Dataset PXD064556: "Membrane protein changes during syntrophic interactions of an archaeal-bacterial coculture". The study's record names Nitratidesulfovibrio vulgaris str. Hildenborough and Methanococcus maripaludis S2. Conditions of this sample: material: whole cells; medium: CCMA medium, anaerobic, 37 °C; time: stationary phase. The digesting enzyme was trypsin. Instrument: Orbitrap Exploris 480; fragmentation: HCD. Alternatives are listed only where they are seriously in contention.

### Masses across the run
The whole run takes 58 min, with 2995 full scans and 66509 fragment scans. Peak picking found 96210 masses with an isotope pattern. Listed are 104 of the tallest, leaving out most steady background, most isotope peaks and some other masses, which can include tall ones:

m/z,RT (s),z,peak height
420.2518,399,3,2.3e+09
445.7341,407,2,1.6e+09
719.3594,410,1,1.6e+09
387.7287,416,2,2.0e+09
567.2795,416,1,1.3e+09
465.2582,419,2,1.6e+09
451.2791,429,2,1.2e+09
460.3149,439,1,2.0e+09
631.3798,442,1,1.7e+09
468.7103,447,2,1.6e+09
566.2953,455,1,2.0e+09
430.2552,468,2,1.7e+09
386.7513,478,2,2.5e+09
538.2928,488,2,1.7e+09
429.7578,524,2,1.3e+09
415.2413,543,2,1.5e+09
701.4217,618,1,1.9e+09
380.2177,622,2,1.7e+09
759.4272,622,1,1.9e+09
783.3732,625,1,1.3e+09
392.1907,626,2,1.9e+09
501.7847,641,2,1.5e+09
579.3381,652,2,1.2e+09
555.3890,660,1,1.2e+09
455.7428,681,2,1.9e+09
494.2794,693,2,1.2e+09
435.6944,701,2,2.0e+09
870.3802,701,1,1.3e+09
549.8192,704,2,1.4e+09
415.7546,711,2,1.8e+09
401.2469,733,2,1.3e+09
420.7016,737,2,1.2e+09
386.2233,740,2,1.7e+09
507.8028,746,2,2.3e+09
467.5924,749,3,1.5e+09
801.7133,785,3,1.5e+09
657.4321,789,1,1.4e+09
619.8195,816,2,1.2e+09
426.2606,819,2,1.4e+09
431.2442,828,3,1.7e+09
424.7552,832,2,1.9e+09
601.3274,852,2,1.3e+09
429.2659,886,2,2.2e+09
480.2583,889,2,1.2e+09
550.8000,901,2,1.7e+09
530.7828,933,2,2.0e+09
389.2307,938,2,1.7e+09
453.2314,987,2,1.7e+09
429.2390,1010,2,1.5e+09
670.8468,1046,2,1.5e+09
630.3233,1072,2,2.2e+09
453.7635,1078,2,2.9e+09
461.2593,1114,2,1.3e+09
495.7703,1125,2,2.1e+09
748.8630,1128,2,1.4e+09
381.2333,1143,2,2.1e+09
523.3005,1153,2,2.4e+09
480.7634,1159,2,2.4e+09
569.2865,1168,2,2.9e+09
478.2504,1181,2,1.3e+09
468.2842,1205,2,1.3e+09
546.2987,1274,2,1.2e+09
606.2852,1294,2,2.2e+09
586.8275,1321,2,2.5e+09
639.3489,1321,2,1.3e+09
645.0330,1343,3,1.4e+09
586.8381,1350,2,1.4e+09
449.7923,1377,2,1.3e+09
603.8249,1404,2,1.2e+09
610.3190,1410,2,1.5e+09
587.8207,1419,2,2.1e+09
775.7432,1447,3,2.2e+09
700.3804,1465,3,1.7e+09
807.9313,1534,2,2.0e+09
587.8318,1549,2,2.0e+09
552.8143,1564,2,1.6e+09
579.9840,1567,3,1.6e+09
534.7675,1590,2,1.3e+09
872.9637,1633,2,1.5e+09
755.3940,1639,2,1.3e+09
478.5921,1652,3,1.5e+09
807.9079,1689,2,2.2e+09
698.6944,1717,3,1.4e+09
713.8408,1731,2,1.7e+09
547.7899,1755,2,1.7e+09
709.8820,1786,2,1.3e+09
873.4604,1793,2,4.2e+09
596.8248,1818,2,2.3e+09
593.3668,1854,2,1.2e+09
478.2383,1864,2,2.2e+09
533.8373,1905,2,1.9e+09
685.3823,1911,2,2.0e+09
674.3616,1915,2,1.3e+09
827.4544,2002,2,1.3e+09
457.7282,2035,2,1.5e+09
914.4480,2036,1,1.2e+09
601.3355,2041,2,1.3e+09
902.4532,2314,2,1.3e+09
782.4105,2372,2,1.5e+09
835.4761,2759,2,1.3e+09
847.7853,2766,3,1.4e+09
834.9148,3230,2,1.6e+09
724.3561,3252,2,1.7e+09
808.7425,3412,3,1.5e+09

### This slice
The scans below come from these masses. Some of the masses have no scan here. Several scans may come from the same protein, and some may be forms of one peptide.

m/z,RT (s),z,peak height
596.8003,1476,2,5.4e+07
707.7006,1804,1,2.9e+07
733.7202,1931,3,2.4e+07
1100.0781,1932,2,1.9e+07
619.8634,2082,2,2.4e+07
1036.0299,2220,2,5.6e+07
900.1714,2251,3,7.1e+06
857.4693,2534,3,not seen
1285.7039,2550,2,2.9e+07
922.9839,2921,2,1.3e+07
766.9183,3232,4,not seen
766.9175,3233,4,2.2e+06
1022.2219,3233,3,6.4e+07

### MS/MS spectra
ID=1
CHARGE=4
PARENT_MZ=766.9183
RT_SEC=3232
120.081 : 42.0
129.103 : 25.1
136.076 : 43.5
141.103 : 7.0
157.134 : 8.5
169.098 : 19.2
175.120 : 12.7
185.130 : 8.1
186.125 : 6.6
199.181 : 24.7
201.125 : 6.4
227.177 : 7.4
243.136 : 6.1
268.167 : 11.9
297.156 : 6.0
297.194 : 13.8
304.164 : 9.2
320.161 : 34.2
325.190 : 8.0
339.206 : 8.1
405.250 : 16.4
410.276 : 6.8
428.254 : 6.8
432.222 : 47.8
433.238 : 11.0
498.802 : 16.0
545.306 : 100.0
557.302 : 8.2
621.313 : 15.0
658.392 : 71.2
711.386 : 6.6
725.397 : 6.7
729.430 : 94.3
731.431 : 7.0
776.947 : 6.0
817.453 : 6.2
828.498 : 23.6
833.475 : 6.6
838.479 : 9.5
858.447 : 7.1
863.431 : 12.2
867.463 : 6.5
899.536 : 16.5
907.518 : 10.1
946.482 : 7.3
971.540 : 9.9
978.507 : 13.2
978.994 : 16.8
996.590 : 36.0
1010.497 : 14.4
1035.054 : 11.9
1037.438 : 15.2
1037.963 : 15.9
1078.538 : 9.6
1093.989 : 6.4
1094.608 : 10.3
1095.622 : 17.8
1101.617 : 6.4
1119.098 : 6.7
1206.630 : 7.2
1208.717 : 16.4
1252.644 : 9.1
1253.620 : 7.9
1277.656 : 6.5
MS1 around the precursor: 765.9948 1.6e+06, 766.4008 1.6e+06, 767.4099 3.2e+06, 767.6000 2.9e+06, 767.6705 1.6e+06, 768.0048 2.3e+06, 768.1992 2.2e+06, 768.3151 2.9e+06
Possible sequences:
- VGYISTGGGAFLEFLEGKELPAVAILQER, probability 0.99
From: Phosphoglycerate kinase (pgk, P62412, Nitratidesulfovibrio vulgaris)
Fragment matches:
| m/z | ion |
|---|---|
| 120.081 | immonium F |
| 129.103 | a2 |
| 136.076 | immonium Y |
| 141.103 | internal-PA-CO |
| 157.134 | internal-AI-CO |
| 169.098 | internal-PA |
| 175.120 | y1 |
| 185.130 | internal-AI |
| 186.125 | internal-GK |
| 199.181 | internal-IL-CO |
| 201.125 | internal-IS |
| 227.177 | internal-IL |
| 243.136 | internal-LE |
| 268.167 | internal-PAV |
| 304.164 | y2 |
| 320.161 | b3 |
| 339.206 | internal-PAVA |
| 428.254 | internal-LEGK |
| 432.222 | y3 |
| 498.802 | y9^2 |
| 545.306 | y4 |
| 658.392 | y5 |
| 729.430 | y6 |
| 776.947 | y14^2 |
| 828.498 | y7 |
| 833.475 | y15^2 |
| 863.431 | b10 |
| 899.536 | y8 |
| 971.540 | y17^2 |
| 978.507 | b19^2 |
| 996.590 | y9 |
| 1010.497 | b11 |
| 1101.617 | y19^2 |
| 1119.098 | b22^2 |

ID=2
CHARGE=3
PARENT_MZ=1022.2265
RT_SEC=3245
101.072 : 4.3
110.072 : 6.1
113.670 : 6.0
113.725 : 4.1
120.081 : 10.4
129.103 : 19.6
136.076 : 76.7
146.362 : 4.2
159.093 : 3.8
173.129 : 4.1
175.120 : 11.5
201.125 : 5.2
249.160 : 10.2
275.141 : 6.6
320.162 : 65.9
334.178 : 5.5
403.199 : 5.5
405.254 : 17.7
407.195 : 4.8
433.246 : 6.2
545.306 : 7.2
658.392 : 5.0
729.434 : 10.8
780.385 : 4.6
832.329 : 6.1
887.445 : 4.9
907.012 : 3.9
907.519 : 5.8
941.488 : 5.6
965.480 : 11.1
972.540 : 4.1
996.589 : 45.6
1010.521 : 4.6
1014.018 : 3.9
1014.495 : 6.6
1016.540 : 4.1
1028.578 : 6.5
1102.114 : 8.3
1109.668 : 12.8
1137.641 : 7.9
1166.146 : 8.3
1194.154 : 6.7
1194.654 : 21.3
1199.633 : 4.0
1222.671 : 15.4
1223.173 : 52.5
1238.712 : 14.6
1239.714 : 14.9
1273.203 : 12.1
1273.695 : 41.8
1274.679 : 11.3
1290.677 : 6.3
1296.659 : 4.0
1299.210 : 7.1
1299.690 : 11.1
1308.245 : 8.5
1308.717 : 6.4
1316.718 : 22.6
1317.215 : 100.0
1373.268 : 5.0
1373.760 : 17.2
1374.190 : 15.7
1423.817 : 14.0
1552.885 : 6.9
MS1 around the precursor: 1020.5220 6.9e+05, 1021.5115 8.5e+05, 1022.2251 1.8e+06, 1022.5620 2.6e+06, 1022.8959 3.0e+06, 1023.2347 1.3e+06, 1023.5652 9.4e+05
Same neutral mass as scan 1, in a different charge state and at about the same time. Recurring here: scan 1's b3, y1, y4, y5, y6 and y9.
Possible sequences:
- VGYISTGGGAFLEFLEGKELPAVAILQER, probability 0.99
From: Phosphoglycerate kinase (pgk, P62412, Nitratidesulfovibrio vulgaris)
Fragment matches:
| m/z | ion |
|---|---|
| 101.072 | immonium Q |
| 120.081 | immonium F |
| 129.103 | a2 |
| 136.076 | immonium Y |
| 173.129 | internal-IS-CO |
| 175.120 | y1 |
| 201.125 | internal-IS |
| 320.162 | b3 |
| 334.178 | internal-GYI |
| 405.254 | a4 |
| 433.246 | b4 |
| 545.306 | y4 |
| 658.392 | y5 |
| 729.434 | y6 |
| 907.012 | y16^2 |
| 907.519 | y16^2+i |
| 996.589 | y9 |
| 1016.540 | prec-NH3^3 |
| 1109.668 | y10 |
| 1194.154 | y22^2 |
| 1222.671 | y23^2 |
| 1238.712 | y11 |
| 1239.714 | y11+i |
| 1273.203 | y24^2 |
| 1308.717 | b26-NH3^2 |
| 1316.718 | y25^2 |
| 1317.215 | b26^2 |
| 1373.268 | y26^2 |
| 1423.817 | y13 |
| 1552.885 | y14 |

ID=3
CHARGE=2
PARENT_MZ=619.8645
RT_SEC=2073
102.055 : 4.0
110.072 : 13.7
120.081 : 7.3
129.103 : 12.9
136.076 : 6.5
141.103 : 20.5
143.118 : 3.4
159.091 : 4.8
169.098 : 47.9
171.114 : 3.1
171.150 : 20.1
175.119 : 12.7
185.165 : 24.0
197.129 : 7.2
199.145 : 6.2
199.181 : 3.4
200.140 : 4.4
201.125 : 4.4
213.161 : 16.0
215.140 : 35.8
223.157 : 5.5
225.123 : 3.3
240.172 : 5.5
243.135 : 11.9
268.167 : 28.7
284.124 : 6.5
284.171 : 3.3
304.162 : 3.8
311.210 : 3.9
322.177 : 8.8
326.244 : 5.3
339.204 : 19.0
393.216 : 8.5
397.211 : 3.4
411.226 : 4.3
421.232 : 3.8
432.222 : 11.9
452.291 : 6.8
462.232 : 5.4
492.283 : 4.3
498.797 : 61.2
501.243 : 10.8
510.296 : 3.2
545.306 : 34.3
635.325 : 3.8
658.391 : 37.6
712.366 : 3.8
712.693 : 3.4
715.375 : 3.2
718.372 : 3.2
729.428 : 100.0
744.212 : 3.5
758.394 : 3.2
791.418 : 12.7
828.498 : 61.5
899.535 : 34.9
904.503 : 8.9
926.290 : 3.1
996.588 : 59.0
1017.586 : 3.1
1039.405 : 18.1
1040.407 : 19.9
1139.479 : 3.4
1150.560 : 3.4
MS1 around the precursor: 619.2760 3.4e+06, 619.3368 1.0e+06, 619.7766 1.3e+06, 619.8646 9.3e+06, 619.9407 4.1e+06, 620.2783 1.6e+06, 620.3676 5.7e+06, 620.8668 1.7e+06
Against scan 1, the neutral mass is about 1825.93 Da lighter. The peaks in common include that scan's y3, y4, y5, y6, y7, y8, y9 and y9^2.
Possible sequences:
- ELPAVAILQER, probability 0.99
From: Phosphoglycerate kinase (pgk, P62412, Nitratidesulfovibrio vulgaris)
Fragment matches:
| m/z | ion |
|---|---|
| 102.055 | a1 |
| 141.103 | internal-PA-CO |
| 143.118 | internal-AV-CO |
| 169.098 | internal-PA |
| 171.114 | internal-AV |
| 175.119 | y1 |
| 215.140 | a2 |
| 225.123 | b2-H2O |
| 243.135 | b2 |
| 268.167 | internal-PAV |
| 304.162 | y2 |
| 322.177 | b3-H2O |
| 339.204 | internal-PAVA |
| 393.216 | b4-H2O |
| 411.226 | b4 |
| 432.222 | y3 |
| 452.291 | internal-PAVAI |
| 492.283 | b5-H2O |
| 498.797 | y9^2 |
| 510.296 | b5 |
| 545.306 | y4 |
| 658.391 | y5 |
| 729.428 | y6 |
| 828.498 | y7 |
| 899.535 | y8 |
| 996.588 | y9 |

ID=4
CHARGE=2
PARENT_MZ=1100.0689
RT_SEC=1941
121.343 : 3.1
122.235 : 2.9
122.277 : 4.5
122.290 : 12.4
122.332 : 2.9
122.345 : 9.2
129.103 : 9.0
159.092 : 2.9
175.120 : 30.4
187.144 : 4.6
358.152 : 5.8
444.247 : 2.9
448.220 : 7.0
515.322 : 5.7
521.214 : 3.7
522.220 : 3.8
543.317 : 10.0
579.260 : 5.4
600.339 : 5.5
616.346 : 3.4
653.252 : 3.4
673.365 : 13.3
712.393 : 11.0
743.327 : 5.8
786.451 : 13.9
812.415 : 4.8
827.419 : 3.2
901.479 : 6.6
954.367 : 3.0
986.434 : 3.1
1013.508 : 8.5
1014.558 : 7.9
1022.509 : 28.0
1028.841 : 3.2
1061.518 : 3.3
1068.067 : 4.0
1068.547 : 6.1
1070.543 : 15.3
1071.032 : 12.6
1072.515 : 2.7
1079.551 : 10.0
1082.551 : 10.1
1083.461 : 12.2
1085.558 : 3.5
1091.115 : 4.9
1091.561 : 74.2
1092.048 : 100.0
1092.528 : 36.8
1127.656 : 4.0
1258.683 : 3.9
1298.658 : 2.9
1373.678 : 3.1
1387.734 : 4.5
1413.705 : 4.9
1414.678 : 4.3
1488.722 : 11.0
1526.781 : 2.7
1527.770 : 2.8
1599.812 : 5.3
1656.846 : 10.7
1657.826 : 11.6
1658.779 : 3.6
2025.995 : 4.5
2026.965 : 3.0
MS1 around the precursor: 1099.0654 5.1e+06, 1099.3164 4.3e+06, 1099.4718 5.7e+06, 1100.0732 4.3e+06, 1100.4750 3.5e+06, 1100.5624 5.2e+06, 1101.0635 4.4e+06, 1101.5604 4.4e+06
Possible sequences:
- KVSEVGPDEMILDIGPATATR, probability 0.90
From: Phosphoglycerate kinase (pgk, P62412, Nitratidesulfovibrio vulgaris)
Fragment matches:
| m/z | ion |
|---|---|
| 175.120 | y1 |
| 444.247 | b4 |
| 515.322 | a5 |
| 543.317 | b5 |
| 600.339 | b6 |
| 616.346 | y6 |
| 673.365 | y7 |
| 786.451 | y8 |
| 812.415 | b8 |
| 901.479 | y9 |
| 1014.558 | y10 |
| 1072.515 | b10 |
| 1091.561 | prec-NH3^2 |
| 1127.656 | y11 |
| 1258.683 | y12 |
| 1298.658 | b12 |
| 1387.734 | y13 |
| 1413.705 | b13 |
| 1526.781 | b14 |
| 1599.812 | y15 |
| 1656.846 | y16 |
Likely co-fragmented peptide: YMLGGVPQELREDSFFRR [z=2] - y5 712.393, y6 827.419, b13 1488.722, b17 2025.995

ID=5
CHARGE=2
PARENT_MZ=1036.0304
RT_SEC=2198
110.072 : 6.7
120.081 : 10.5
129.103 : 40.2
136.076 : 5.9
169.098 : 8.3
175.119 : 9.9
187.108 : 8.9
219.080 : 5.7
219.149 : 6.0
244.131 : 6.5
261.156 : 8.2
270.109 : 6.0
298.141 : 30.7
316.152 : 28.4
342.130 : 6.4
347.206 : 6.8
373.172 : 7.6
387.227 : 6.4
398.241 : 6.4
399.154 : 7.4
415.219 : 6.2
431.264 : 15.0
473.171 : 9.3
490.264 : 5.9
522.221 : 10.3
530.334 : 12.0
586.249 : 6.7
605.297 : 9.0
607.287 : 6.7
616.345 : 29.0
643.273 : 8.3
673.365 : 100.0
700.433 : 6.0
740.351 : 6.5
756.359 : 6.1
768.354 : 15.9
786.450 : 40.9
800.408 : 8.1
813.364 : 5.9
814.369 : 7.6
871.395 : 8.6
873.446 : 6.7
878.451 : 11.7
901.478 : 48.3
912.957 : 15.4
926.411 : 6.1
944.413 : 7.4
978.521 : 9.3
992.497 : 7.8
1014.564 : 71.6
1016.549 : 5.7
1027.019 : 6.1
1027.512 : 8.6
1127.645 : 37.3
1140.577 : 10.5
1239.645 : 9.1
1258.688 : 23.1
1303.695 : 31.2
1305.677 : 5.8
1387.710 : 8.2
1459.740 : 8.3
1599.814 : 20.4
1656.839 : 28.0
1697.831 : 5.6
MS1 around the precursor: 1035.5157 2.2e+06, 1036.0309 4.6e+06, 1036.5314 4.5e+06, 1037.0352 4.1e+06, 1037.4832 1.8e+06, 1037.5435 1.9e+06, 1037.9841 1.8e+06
Compared with scan 4, the neutral mass is about 128.08 Da lighter. The peaks in common include scan 4's y7, y8, y9, y10, y11, y12, y15 and y16.
Possible sequences:
- VSEVGPDEMILDIGPATATR, probability 0.99
From: Phosphoglycerate kinase (pgk, P62412, Nitratidesulfovibrio vulgaris)
Fragment matches:
| m/z | ion |
|---|---|
| 169.098 | b2-H2O |
| 175.119 | y1 |
| 187.108 | b2 |
| 244.131 | internal-ATA |
| 270.109 | internal-GPD |
| 298.141 | b3-H2O |
| 316.152 | b3 |
| 342.130 | internal-PDE |
| 347.206 | y3 |
| 373.172 | internal-SEVG |
| 387.227 | a4 |
| 399.154 | internal-GPDE |
| 415.219 | b4 |
| 473.171 | internal-PDEM |
| 616.345 | y6 |
| 673.365 | y7 |
| 786.450 | y8 |
| 800.408 | y15^2 |
| 813.364 | b8 |
| 878.451 | y17^2 |
| 901.478 | y9 |
| 944.413 | b9 |
| 1014.564 | y10 |
| 1027.019 | prec-H2O^2 |
| 1027.512 | prec-NH3^2 |
| 1127.645 | y11 |
| 1258.688 | y12 |
| 1599.814 | y15 |
| 1656.839 | y16 |
Likely co-fragmented peptide: FVKDDYPDIYDAVVGLNK [z=2] - y2 261.156, y4 431.264, y5 530.334, b5 605.297, y7 700.433, b6 768.354, y12 1303.695

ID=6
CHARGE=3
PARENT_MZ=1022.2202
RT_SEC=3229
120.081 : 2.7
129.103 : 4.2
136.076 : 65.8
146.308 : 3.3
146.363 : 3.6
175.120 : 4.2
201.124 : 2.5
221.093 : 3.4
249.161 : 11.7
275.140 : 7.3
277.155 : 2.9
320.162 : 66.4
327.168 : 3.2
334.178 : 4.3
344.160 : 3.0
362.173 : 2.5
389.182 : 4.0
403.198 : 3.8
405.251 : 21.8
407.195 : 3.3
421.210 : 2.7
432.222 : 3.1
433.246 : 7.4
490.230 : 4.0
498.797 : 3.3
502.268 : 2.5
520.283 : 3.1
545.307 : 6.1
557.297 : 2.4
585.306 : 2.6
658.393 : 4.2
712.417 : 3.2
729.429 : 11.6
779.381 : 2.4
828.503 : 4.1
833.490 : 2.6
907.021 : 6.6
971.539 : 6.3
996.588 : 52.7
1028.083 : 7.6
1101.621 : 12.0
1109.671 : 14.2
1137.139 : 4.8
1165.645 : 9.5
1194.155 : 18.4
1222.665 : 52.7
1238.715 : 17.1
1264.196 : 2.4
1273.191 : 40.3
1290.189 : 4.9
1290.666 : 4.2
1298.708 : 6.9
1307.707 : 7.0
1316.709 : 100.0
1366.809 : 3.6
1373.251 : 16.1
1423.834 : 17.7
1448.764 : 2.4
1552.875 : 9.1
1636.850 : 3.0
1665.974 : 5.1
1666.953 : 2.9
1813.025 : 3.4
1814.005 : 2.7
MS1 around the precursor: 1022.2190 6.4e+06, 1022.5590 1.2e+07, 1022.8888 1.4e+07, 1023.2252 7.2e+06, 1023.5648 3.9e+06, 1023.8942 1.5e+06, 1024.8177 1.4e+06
The same neutral mass as scan 1, in a different charge state and at about the same time. Recurring here: scan 1's y5, y6, y7, y9, y9^2, y15^2, y17^2 and y19^2.
Possible sequences:
- VGYISTGGGAFLEFLEGKELPAVAILQER, probability 0.99
From: Phosphoglycerate kinase (pgk, P62412, Nitratidesulfovibrio vulgaris)
Fragment matches:
| m/z | ion |
|---|---|
| 120.081 | immonium F |
| 129.103 | a2 |
| 136.076 | immonium Y |
| 175.120 | y1 |
| 201.124 | internal-IS |
| 221.093 | internal-GY |
| 249.161 | internal-YI-CO |
| 277.155 | internal-YI |
| 320.162 | b3 |
| 334.178 | internal-GYI |
| 405.251 | a4 |
| 421.210 | internal-GYIS |
| 432.222 | y3 |
| 433.246 | b4 |
| 498.797 | y9^2 |
| 502.268 | b5-H2O |
| 520.283 | b5 |
| 545.307 | y4 |
| 658.393 | y5 |
| 712.417 | y13^2 |
| 729.429 | y6 |
| 828.503 | y7 |
| 833.490 | y15^2 |
| 907.021 | y16^2 |
| 971.539 | y17^2 |
| 996.588 | y9 |
| 1028.083 | y18^2 |
| 1101.621 | y19^2 |
| 1109.671 | y10 |
| 1137.139 | y20^2 |
| 1165.645 | y21^2 |
| 1194.155 | y22^2 |
| 1222.665 | y23^2 |
| 1238.715 | y11 |
| 1264.196 | y24-H2O^2 |
| 1273.191 | y24^2 |
| 1307.707 | y25-H2O^2 |
| 1316.709 | y25^2 |
| 1366.809 | y12 |
| 1373.251 | y26^2 |
| 1423.834 | y13 |
| 1552.875 | y14 |
| 1665.974 | y15 |
| 1813.025 | y16 |

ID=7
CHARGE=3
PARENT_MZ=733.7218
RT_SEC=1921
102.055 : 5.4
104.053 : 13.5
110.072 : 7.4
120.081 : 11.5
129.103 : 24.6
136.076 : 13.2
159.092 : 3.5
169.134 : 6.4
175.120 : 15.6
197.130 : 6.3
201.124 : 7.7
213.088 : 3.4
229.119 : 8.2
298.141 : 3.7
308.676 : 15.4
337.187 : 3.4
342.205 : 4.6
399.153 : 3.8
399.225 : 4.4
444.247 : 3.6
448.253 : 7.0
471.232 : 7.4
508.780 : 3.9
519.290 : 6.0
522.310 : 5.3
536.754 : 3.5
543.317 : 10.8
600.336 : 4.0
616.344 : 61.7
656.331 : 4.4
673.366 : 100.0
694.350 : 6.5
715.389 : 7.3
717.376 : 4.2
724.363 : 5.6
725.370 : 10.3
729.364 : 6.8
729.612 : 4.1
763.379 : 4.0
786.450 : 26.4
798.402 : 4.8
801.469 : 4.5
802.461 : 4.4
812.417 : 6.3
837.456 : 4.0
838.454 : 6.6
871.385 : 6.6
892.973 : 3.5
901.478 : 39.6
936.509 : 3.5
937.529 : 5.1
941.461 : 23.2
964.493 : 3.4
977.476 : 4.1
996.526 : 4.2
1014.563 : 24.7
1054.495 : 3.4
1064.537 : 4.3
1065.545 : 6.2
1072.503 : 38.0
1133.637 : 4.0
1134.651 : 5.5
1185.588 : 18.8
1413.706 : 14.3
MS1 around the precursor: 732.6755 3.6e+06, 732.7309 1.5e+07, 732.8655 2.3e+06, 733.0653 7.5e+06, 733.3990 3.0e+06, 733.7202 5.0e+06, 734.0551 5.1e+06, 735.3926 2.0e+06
Same neutral mass as scan 4, in a different charge state and at about the same time. Recurring here: that scan's b10, b13, y1, y6, y7, y8, y9 and y10.
Possible sequences:
- KVSEVGPDEMILDIGPATATR, probability 0.99
From: Phosphoglycerate kinase (pgk, P62412, Nitratidesulfovibrio vulgaris)
Fragment matches:
| m/z | ion |
|---|---|
| 102.055 | immonium E |
| 104.053 | immonium M |
| 175.120 | y1 |
| 201.124 | internal-EV-CO |
| 213.088 | internal-PD |
| 229.119 | internal-EV |
| 308.676 | y6^2 |
| 337.187 | y7^2 |
| 342.205 | internal-ILD |
| 399.153 | internal-GPDE |
| 399.225 | internal-LDIG |
| 444.247 | b4 |
| 448.253 | y4 |
| 471.232 | b9^2 |
| 519.290 | y5 |
| 536.754 | b10^2 |
| 543.317 | b5 |
| 600.336 | b6 |
| 616.344 | y6 |
| 673.366 | y7 |
| 786.450 | y8 |
| 812.417 | b8 |
| 901.478 | y9 |
| 941.461 | b9 |
| 1014.563 | y10 |
| 1054.495 | b10-H2O |
| 1072.503 | b10 |
| 1185.588 | b11 |
| 1413.706 | b13 |

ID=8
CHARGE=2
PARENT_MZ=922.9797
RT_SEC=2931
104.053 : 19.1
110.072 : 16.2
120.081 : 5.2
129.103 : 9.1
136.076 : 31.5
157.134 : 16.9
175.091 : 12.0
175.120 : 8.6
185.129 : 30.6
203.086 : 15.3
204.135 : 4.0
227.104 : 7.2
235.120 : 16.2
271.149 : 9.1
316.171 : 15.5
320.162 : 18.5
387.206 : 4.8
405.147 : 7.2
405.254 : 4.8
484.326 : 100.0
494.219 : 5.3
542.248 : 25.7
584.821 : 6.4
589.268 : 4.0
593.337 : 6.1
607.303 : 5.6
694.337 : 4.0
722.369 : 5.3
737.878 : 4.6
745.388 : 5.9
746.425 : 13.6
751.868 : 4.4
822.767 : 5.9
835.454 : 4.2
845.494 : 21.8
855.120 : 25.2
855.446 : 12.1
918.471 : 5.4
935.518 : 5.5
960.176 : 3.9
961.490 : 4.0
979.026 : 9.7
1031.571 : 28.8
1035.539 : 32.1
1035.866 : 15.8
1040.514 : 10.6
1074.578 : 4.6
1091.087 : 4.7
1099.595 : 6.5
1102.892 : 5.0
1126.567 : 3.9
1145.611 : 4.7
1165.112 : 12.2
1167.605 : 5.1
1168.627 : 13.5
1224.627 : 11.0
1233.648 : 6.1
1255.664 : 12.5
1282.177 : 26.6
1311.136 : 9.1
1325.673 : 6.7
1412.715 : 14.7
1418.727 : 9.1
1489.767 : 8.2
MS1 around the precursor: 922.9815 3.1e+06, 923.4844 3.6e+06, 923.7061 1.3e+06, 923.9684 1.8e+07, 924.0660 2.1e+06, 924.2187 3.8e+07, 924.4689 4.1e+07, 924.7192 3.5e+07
Compared with scan 6, this peptide measures about 1219.69 Da lighter. The peaks in common include scan 6's b3. Moved by the same mass: scan 6's y13 to 204.135 (y2 here), y16 to 593.337 (y5 here).
Possible sequences:
- VGYISTGGGAFLEFLEGK, probability 0.99
From: Phosphoglycerate kinase (pgk, P62412, Nitratidesulfovibrio vulgaris)
Fragment matches:
| m/z | ion |
|---|---|
| 120.081 | immonium F |
| 129.103 | a2 |
| 136.076 | immonium Y |
| 204.135 | y2 |
| 320.162 | b3 |
| 593.337 | y5 |
| 722.369 | y6 |
| 835.454 | y7 |
| 1035.539 | y9-H2O |
| 1167.605 | y11 |
| 1224.627 | y12 |
| 1325.673 | y13 |
| 1412.715 | y14 |
Likely co-fragmented peptide: IAMASDPESLDPHMQLSGPILAYSHWVFDPLVR [z=4] - y1 175.120, b2 185.129, b3 316.171, b4 387.206, y4 484.326, b6 589.268, y6 746.425, y7 845.494, y8 1031.571, y9 1168.627, y10 1255.664, y11 1418.727, y12 1489.767

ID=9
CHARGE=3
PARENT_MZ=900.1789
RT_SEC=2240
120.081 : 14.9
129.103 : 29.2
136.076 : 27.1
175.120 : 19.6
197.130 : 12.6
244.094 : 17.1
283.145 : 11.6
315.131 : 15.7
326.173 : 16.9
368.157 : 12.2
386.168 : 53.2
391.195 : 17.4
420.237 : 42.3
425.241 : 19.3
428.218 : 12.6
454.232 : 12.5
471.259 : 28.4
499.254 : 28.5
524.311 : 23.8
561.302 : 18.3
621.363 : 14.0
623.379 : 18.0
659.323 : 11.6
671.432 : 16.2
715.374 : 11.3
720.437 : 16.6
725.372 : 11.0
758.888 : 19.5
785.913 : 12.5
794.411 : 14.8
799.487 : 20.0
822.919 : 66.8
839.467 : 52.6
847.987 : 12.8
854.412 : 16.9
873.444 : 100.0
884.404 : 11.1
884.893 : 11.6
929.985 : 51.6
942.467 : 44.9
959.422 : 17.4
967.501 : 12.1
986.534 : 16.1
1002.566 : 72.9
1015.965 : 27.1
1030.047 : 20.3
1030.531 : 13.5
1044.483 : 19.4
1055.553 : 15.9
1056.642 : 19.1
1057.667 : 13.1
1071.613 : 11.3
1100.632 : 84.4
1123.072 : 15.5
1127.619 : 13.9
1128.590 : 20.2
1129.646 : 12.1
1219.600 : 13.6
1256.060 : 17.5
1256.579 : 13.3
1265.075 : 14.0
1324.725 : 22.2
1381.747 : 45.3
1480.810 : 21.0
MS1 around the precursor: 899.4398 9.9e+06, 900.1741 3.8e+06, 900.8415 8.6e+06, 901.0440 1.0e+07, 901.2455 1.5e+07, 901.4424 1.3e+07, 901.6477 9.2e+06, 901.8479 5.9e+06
Possible sequences:
- AAGGEIPVPLDVVVGPELADGAPATVRK, probability 0.90
From: Phosphoglycerate kinase (pgk, P62412, Nitratidesulfovibrio vulgaris)
Fragment matches:
| m/z | ion |
|---|---|
| 129.103 | y1-H2O |
| 244.094 | internal-GGE |
| 315.131 | internal-AGGE |
| 326.173 | internal-PLD |
| 368.157 | b5-H2O |
| 386.168 | b5 |
| 425.241 | internal-VPLD |
| 471.259 | a6 |
| 499.254 | b6 |
| 524.311 | internal-PLDVV |
| 621.363 | internal-PVPLDV |
| 623.379 | internal-PLDVVV |
| 671.432 | y6 |
| 799.487 | y8 |
| 1002.566 | y20^2 |
| 1100.632 | y22^2 |
| 1324.725 | y13 |
| 1381.747 | y14 |
| 1480.810 | y15 |

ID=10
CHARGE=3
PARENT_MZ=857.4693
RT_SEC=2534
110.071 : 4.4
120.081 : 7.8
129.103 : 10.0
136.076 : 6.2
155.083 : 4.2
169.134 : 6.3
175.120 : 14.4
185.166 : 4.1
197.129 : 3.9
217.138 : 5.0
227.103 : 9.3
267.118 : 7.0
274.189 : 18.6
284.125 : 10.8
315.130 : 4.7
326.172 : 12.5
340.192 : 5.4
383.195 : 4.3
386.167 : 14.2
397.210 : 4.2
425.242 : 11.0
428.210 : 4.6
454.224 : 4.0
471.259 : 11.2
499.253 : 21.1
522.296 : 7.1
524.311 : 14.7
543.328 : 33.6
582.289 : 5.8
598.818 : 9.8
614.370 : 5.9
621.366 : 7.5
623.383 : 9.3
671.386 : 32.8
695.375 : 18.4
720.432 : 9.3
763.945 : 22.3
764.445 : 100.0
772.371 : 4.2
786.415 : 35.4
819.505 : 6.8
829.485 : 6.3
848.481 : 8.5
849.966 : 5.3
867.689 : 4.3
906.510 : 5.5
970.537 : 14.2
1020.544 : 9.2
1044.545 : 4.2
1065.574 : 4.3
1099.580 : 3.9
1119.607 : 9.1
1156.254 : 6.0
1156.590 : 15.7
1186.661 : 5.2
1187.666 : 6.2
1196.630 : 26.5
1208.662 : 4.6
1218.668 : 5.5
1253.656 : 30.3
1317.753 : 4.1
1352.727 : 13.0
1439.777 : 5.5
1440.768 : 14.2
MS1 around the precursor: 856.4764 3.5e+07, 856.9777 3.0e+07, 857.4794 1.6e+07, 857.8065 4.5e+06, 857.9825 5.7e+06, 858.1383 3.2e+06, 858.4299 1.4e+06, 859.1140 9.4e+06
Possible sequences:
- AAGGEIPVPLDVVVGPELADGAPATVR, probability 0.99
From: Phosphoglycerate kinase (pgk, P62412, Nitratidesulfovibrio vulgaris)
Fragment matches:
| m/z | ion |
|---|---|
| 155.083 | internal-GP |
| 169.134 | internal-PV-CO |
| 175.120 | y1 |
| 197.129 | internal-PV |
| 227.103 | internal-PE |
| 274.189 | y2 |
| 284.125 | internal-GPE |
| 315.130 | internal-AGGE |
| 326.172 | internal-PLD |
| 383.195 | internal-VGPE |
| 386.167 | b5 |
| 397.210 | internal-GEIP |
| 425.242 | internal-VPLD |
| 471.259 | a6 |
| 499.253 | b6 |
| 522.296 | internal-PVPLD |
| 524.311 | internal-PLDVV |
| 543.328 | y5 |
| 598.818 | y12^2 |
| 614.370 | y6 |
| 621.366 | internal-PVPLDV |
| 623.383 | internal-PLDVVV |
| 671.386 | y7 |
| 695.375 | b8 |
| 786.415 | y8 |
| 970.537 | y10 |
| 1020.544 | b11 |
| 1099.580 | y11 |
| 1119.607 | b12 |
| 1196.630 | y12 |
| 1218.668 | b13 |
| 1253.656 | y13 |
| 1317.753 | b14 |
| 1352.727 | y14 |

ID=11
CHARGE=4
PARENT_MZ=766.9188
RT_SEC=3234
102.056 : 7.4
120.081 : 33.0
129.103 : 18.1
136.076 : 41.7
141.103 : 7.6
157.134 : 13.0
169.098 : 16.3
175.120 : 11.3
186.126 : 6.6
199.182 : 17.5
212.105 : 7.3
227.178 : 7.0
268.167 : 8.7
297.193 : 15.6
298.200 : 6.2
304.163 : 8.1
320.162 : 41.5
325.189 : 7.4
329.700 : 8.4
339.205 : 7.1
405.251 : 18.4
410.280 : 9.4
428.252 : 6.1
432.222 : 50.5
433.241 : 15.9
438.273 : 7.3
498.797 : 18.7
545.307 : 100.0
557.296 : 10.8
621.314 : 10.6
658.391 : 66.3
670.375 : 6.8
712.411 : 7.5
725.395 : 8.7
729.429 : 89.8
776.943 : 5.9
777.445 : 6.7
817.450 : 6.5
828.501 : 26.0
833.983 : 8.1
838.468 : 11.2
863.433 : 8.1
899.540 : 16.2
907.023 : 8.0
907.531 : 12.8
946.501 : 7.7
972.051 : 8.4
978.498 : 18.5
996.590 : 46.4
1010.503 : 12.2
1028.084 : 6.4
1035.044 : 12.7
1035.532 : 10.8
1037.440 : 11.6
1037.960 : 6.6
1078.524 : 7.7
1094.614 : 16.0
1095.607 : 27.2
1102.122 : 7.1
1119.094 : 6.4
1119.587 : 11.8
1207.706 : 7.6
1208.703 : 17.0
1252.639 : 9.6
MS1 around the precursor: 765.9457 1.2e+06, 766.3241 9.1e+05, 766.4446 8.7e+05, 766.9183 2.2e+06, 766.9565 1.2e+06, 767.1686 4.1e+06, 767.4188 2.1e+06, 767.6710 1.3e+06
Same precursor as scan 1 and at about the same time. Shared peaks include that scan's y4, y5, y6, y7, y8, y9, y9^2 and y14^2.
Possible sequences:
- VGYISTGGGAFLEFLEGKELPAVAILQER, probability 0.99
From: Phosphoglycerate kinase (pgk, P62412, Nitratidesulfovibrio vulgaris)
Fragment matches:
| m/z | ion |
|---|---|
| 102.056 | immonium E |
| 120.081 | immonium F |
| 129.103 | a2 |
| 136.076 | immonium Y |
| 141.103 | internal-PA-CO |
| 169.098 | internal-PA |
| 175.120 | y1 |
| 186.126 | internal-GK |
| 199.182 | internal-IL-CO |
| 227.178 | internal-IL |
| 268.167 | internal-PAV |
| 304.163 | y2 |
| 320.162 | b3 |
| 329.700 | y5^2 |
| 339.205 | internal-PAVA |
| 405.251 | a4 |
| 428.252 | internal-LEGK |
| 432.222 | y3 |
| 433.241 | b4 |
| 498.797 | y9^2 |
| 545.307 | y4 |
| 658.391 | y5 |
| 712.411 | y13^2 |
| 729.429 | y6 |
| 776.943 | y14^2 |
| 777.445 | y21^3 |
| 828.501 | y7 |
| 863.433 | b10 |
| 899.540 | y8 |
| 907.023 | y16^2 |
| 907.531 | y16^2+i |
| 978.498 | b19^2 |
| 996.590 | y9 |
| 1010.503 | b11 |
| 1028.084 | y18^2 |
| 1035.044 | b20^2 |
| 1119.094 | b22^2 |
| 1119.587 | b22^2+i |
| 1252.639 | b13 |

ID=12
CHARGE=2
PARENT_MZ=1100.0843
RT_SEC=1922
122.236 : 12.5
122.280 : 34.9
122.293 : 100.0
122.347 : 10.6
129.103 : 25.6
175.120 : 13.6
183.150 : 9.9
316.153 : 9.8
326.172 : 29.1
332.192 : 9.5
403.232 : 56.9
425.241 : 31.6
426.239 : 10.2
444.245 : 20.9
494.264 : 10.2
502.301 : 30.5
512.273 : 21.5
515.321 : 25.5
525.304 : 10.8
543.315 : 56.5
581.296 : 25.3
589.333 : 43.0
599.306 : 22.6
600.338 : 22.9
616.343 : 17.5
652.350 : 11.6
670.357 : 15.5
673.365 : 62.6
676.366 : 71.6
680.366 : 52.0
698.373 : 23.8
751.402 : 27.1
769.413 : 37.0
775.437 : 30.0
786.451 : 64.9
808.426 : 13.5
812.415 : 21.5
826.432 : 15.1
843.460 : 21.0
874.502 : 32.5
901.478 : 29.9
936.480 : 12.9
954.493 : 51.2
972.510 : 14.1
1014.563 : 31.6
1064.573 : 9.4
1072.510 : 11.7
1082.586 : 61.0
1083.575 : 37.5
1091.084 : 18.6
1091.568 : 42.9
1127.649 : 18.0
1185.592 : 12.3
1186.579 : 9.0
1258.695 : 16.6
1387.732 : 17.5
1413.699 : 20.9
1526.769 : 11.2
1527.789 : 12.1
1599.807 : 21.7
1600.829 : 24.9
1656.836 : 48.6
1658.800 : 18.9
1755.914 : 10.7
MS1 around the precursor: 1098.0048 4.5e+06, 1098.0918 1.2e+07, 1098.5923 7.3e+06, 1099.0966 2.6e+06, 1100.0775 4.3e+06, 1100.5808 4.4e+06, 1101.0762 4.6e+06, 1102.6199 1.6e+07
Same neutral mass as scan 7, at another charge and at about the same time. The peaks in common include scan 7's b11, b13, y1, y6, y7, y8, y9 and y10.
Possible sequences:
- KVSEVGPDEMILDIGPATATR, probability 0.90
From: Phosphoglycerate kinase (pgk, P62412, Nitratidesulfovibrio vulgaris)
Fragment matches:
| m/z | ion |
|---|---|
| 175.120 | y1 |
| 316.153 | internal-VSE |
| 426.239 | b4-H2O |
| 444.245 | b4 |
| 515.321 | a5 |
| 525.304 | b5-H2O |
| 543.315 | b5 |
| 600.338 | b6 |
| 616.343 | y6 |
| 673.365 | y7 |
| 680.366 | b7-NH3 |
| 786.451 | y8 |
| 812.415 | b8 |
| 901.478 | y9 |
| 1014.563 | y10 |
| 1072.510 | b10 |
| 1091.568 | prec-NH3^2 |
| 1127.649 | y11 |
| 1185.592 | b11 |
| 1258.695 | y12 |
| 1387.732 | y13 |
| 1413.699 | b13 |
| 1526.769 | b14 |
| 1599.807 | y15 |
| 1656.836 | y16 |
| 1755.914 | y17 |

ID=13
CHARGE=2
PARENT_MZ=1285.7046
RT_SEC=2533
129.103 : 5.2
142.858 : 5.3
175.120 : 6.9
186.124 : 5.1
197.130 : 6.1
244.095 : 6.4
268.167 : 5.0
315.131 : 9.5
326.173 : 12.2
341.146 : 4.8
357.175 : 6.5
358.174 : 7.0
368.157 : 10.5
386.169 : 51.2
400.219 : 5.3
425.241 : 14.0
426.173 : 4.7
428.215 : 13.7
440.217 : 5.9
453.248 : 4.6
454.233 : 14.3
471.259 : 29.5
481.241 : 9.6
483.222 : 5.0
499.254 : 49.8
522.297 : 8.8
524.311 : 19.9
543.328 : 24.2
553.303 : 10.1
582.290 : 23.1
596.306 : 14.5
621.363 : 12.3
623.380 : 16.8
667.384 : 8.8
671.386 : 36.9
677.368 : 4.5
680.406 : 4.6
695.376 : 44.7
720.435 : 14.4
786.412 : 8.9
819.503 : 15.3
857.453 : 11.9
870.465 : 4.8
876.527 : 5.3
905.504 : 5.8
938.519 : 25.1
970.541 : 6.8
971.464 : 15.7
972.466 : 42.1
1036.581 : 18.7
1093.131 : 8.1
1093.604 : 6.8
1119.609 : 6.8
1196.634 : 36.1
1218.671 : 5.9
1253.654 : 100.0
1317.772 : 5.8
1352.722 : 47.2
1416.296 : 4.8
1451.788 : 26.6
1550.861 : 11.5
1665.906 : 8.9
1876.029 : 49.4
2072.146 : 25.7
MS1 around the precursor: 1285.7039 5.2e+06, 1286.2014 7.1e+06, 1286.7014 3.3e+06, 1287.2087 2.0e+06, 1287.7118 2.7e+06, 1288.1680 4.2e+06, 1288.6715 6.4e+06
Same neutral mass as scan 10, at another charge and at about the same time. Recurring here: that scan's y1, y5, y7, y8, y10, y12, y13 and y14.
Possible sequences:
- AAGGEIPVPLDVVVGPELADGAPATVR, probability 0.99
From: Phosphoglycerate kinase (pgk, P62412, Nitratidesulfovibrio vulgaris)
Fragment matches:
| m/z | ion |
|---|---|
| 175.120 | y1 |
| 197.130 | internal-PV |
| 244.095 | internal-GGE |
| 315.131 | internal-AGGE |
| 326.173 | internal-PLD |
| 341.146 | internal-DGAP |
| 358.174 | a5 |
| 368.157 | b5-H2O |
| 386.169 | b5 |
| 425.241 | internal-VPLD |
| 471.259 | a6 |
| 481.241 | b6-H2O |
| 499.254 | b6 |
| 522.297 | internal-PVPLD |
| 524.311 | internal-PLDVV |
| 543.328 | y5 |
| 596.306 | b7 |
| 621.363 | internal-PVPLDV |
| 623.380 | internal-PLDVVV |
| 667.384 | a8 |
| 671.386 | y7 |
| 677.368 | b8-H2O |
| 695.376 | b8 |
| 786.412 | y8 |
| 857.453 | y9 |
| 938.519 | y19^2 |
| 970.541 | y10 |
| 1036.581 | y21^2 |
| 1119.609 | b12 |
| 1196.634 | y12 |
| 1218.671 | b13 |
| 1253.654 | y13 |
| 1352.722 | y14 |
| 1451.788 | y15 |
| 1550.861 | y16 |
| 1876.029 | y19 |
| 2072.146 | y21 |

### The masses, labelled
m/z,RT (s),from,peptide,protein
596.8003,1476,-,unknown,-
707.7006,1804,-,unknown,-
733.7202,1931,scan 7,KVSEVGPDEMILDIGPATATR,pgk
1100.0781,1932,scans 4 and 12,KVSEVGPDEMILDIGPATATR,pgk
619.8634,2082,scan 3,ELPAVAILQER,pgk
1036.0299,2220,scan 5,VSEVGPDEMILDIGPATATR,pgk
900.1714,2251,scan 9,AAGGEIPVPLDVVVGPELADGAPATVRK,pgk
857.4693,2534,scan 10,AAGGEIPVPLDVVVGPELADGAPATVR,pgk
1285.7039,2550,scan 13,AAGGEIPVPLDVVVGPELADGAPATVR,pgk
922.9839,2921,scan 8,VGYISTGGGAFLEFLEGK,pgk
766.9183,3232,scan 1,VGYISTGGGAFLEFLEGKELPAVAILQER,pgk
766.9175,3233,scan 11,VGYISTGGGAFLEFLEGKELPAVAILQER,pgk
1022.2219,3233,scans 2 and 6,VGYISTGGGAFLEFLEGKELPAVAILQER,pgk

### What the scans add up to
- Scans 1, 2, 3, 4, 5, 6, 7, 8, 9, 10, 11, 12 and 13: 7 peptides of Phosphoglycerate kinase (pgk, P62412, Nitratidesulfovibrio vulgaris). These scans cover residues 251-298 and 361-389 of its 393 residues.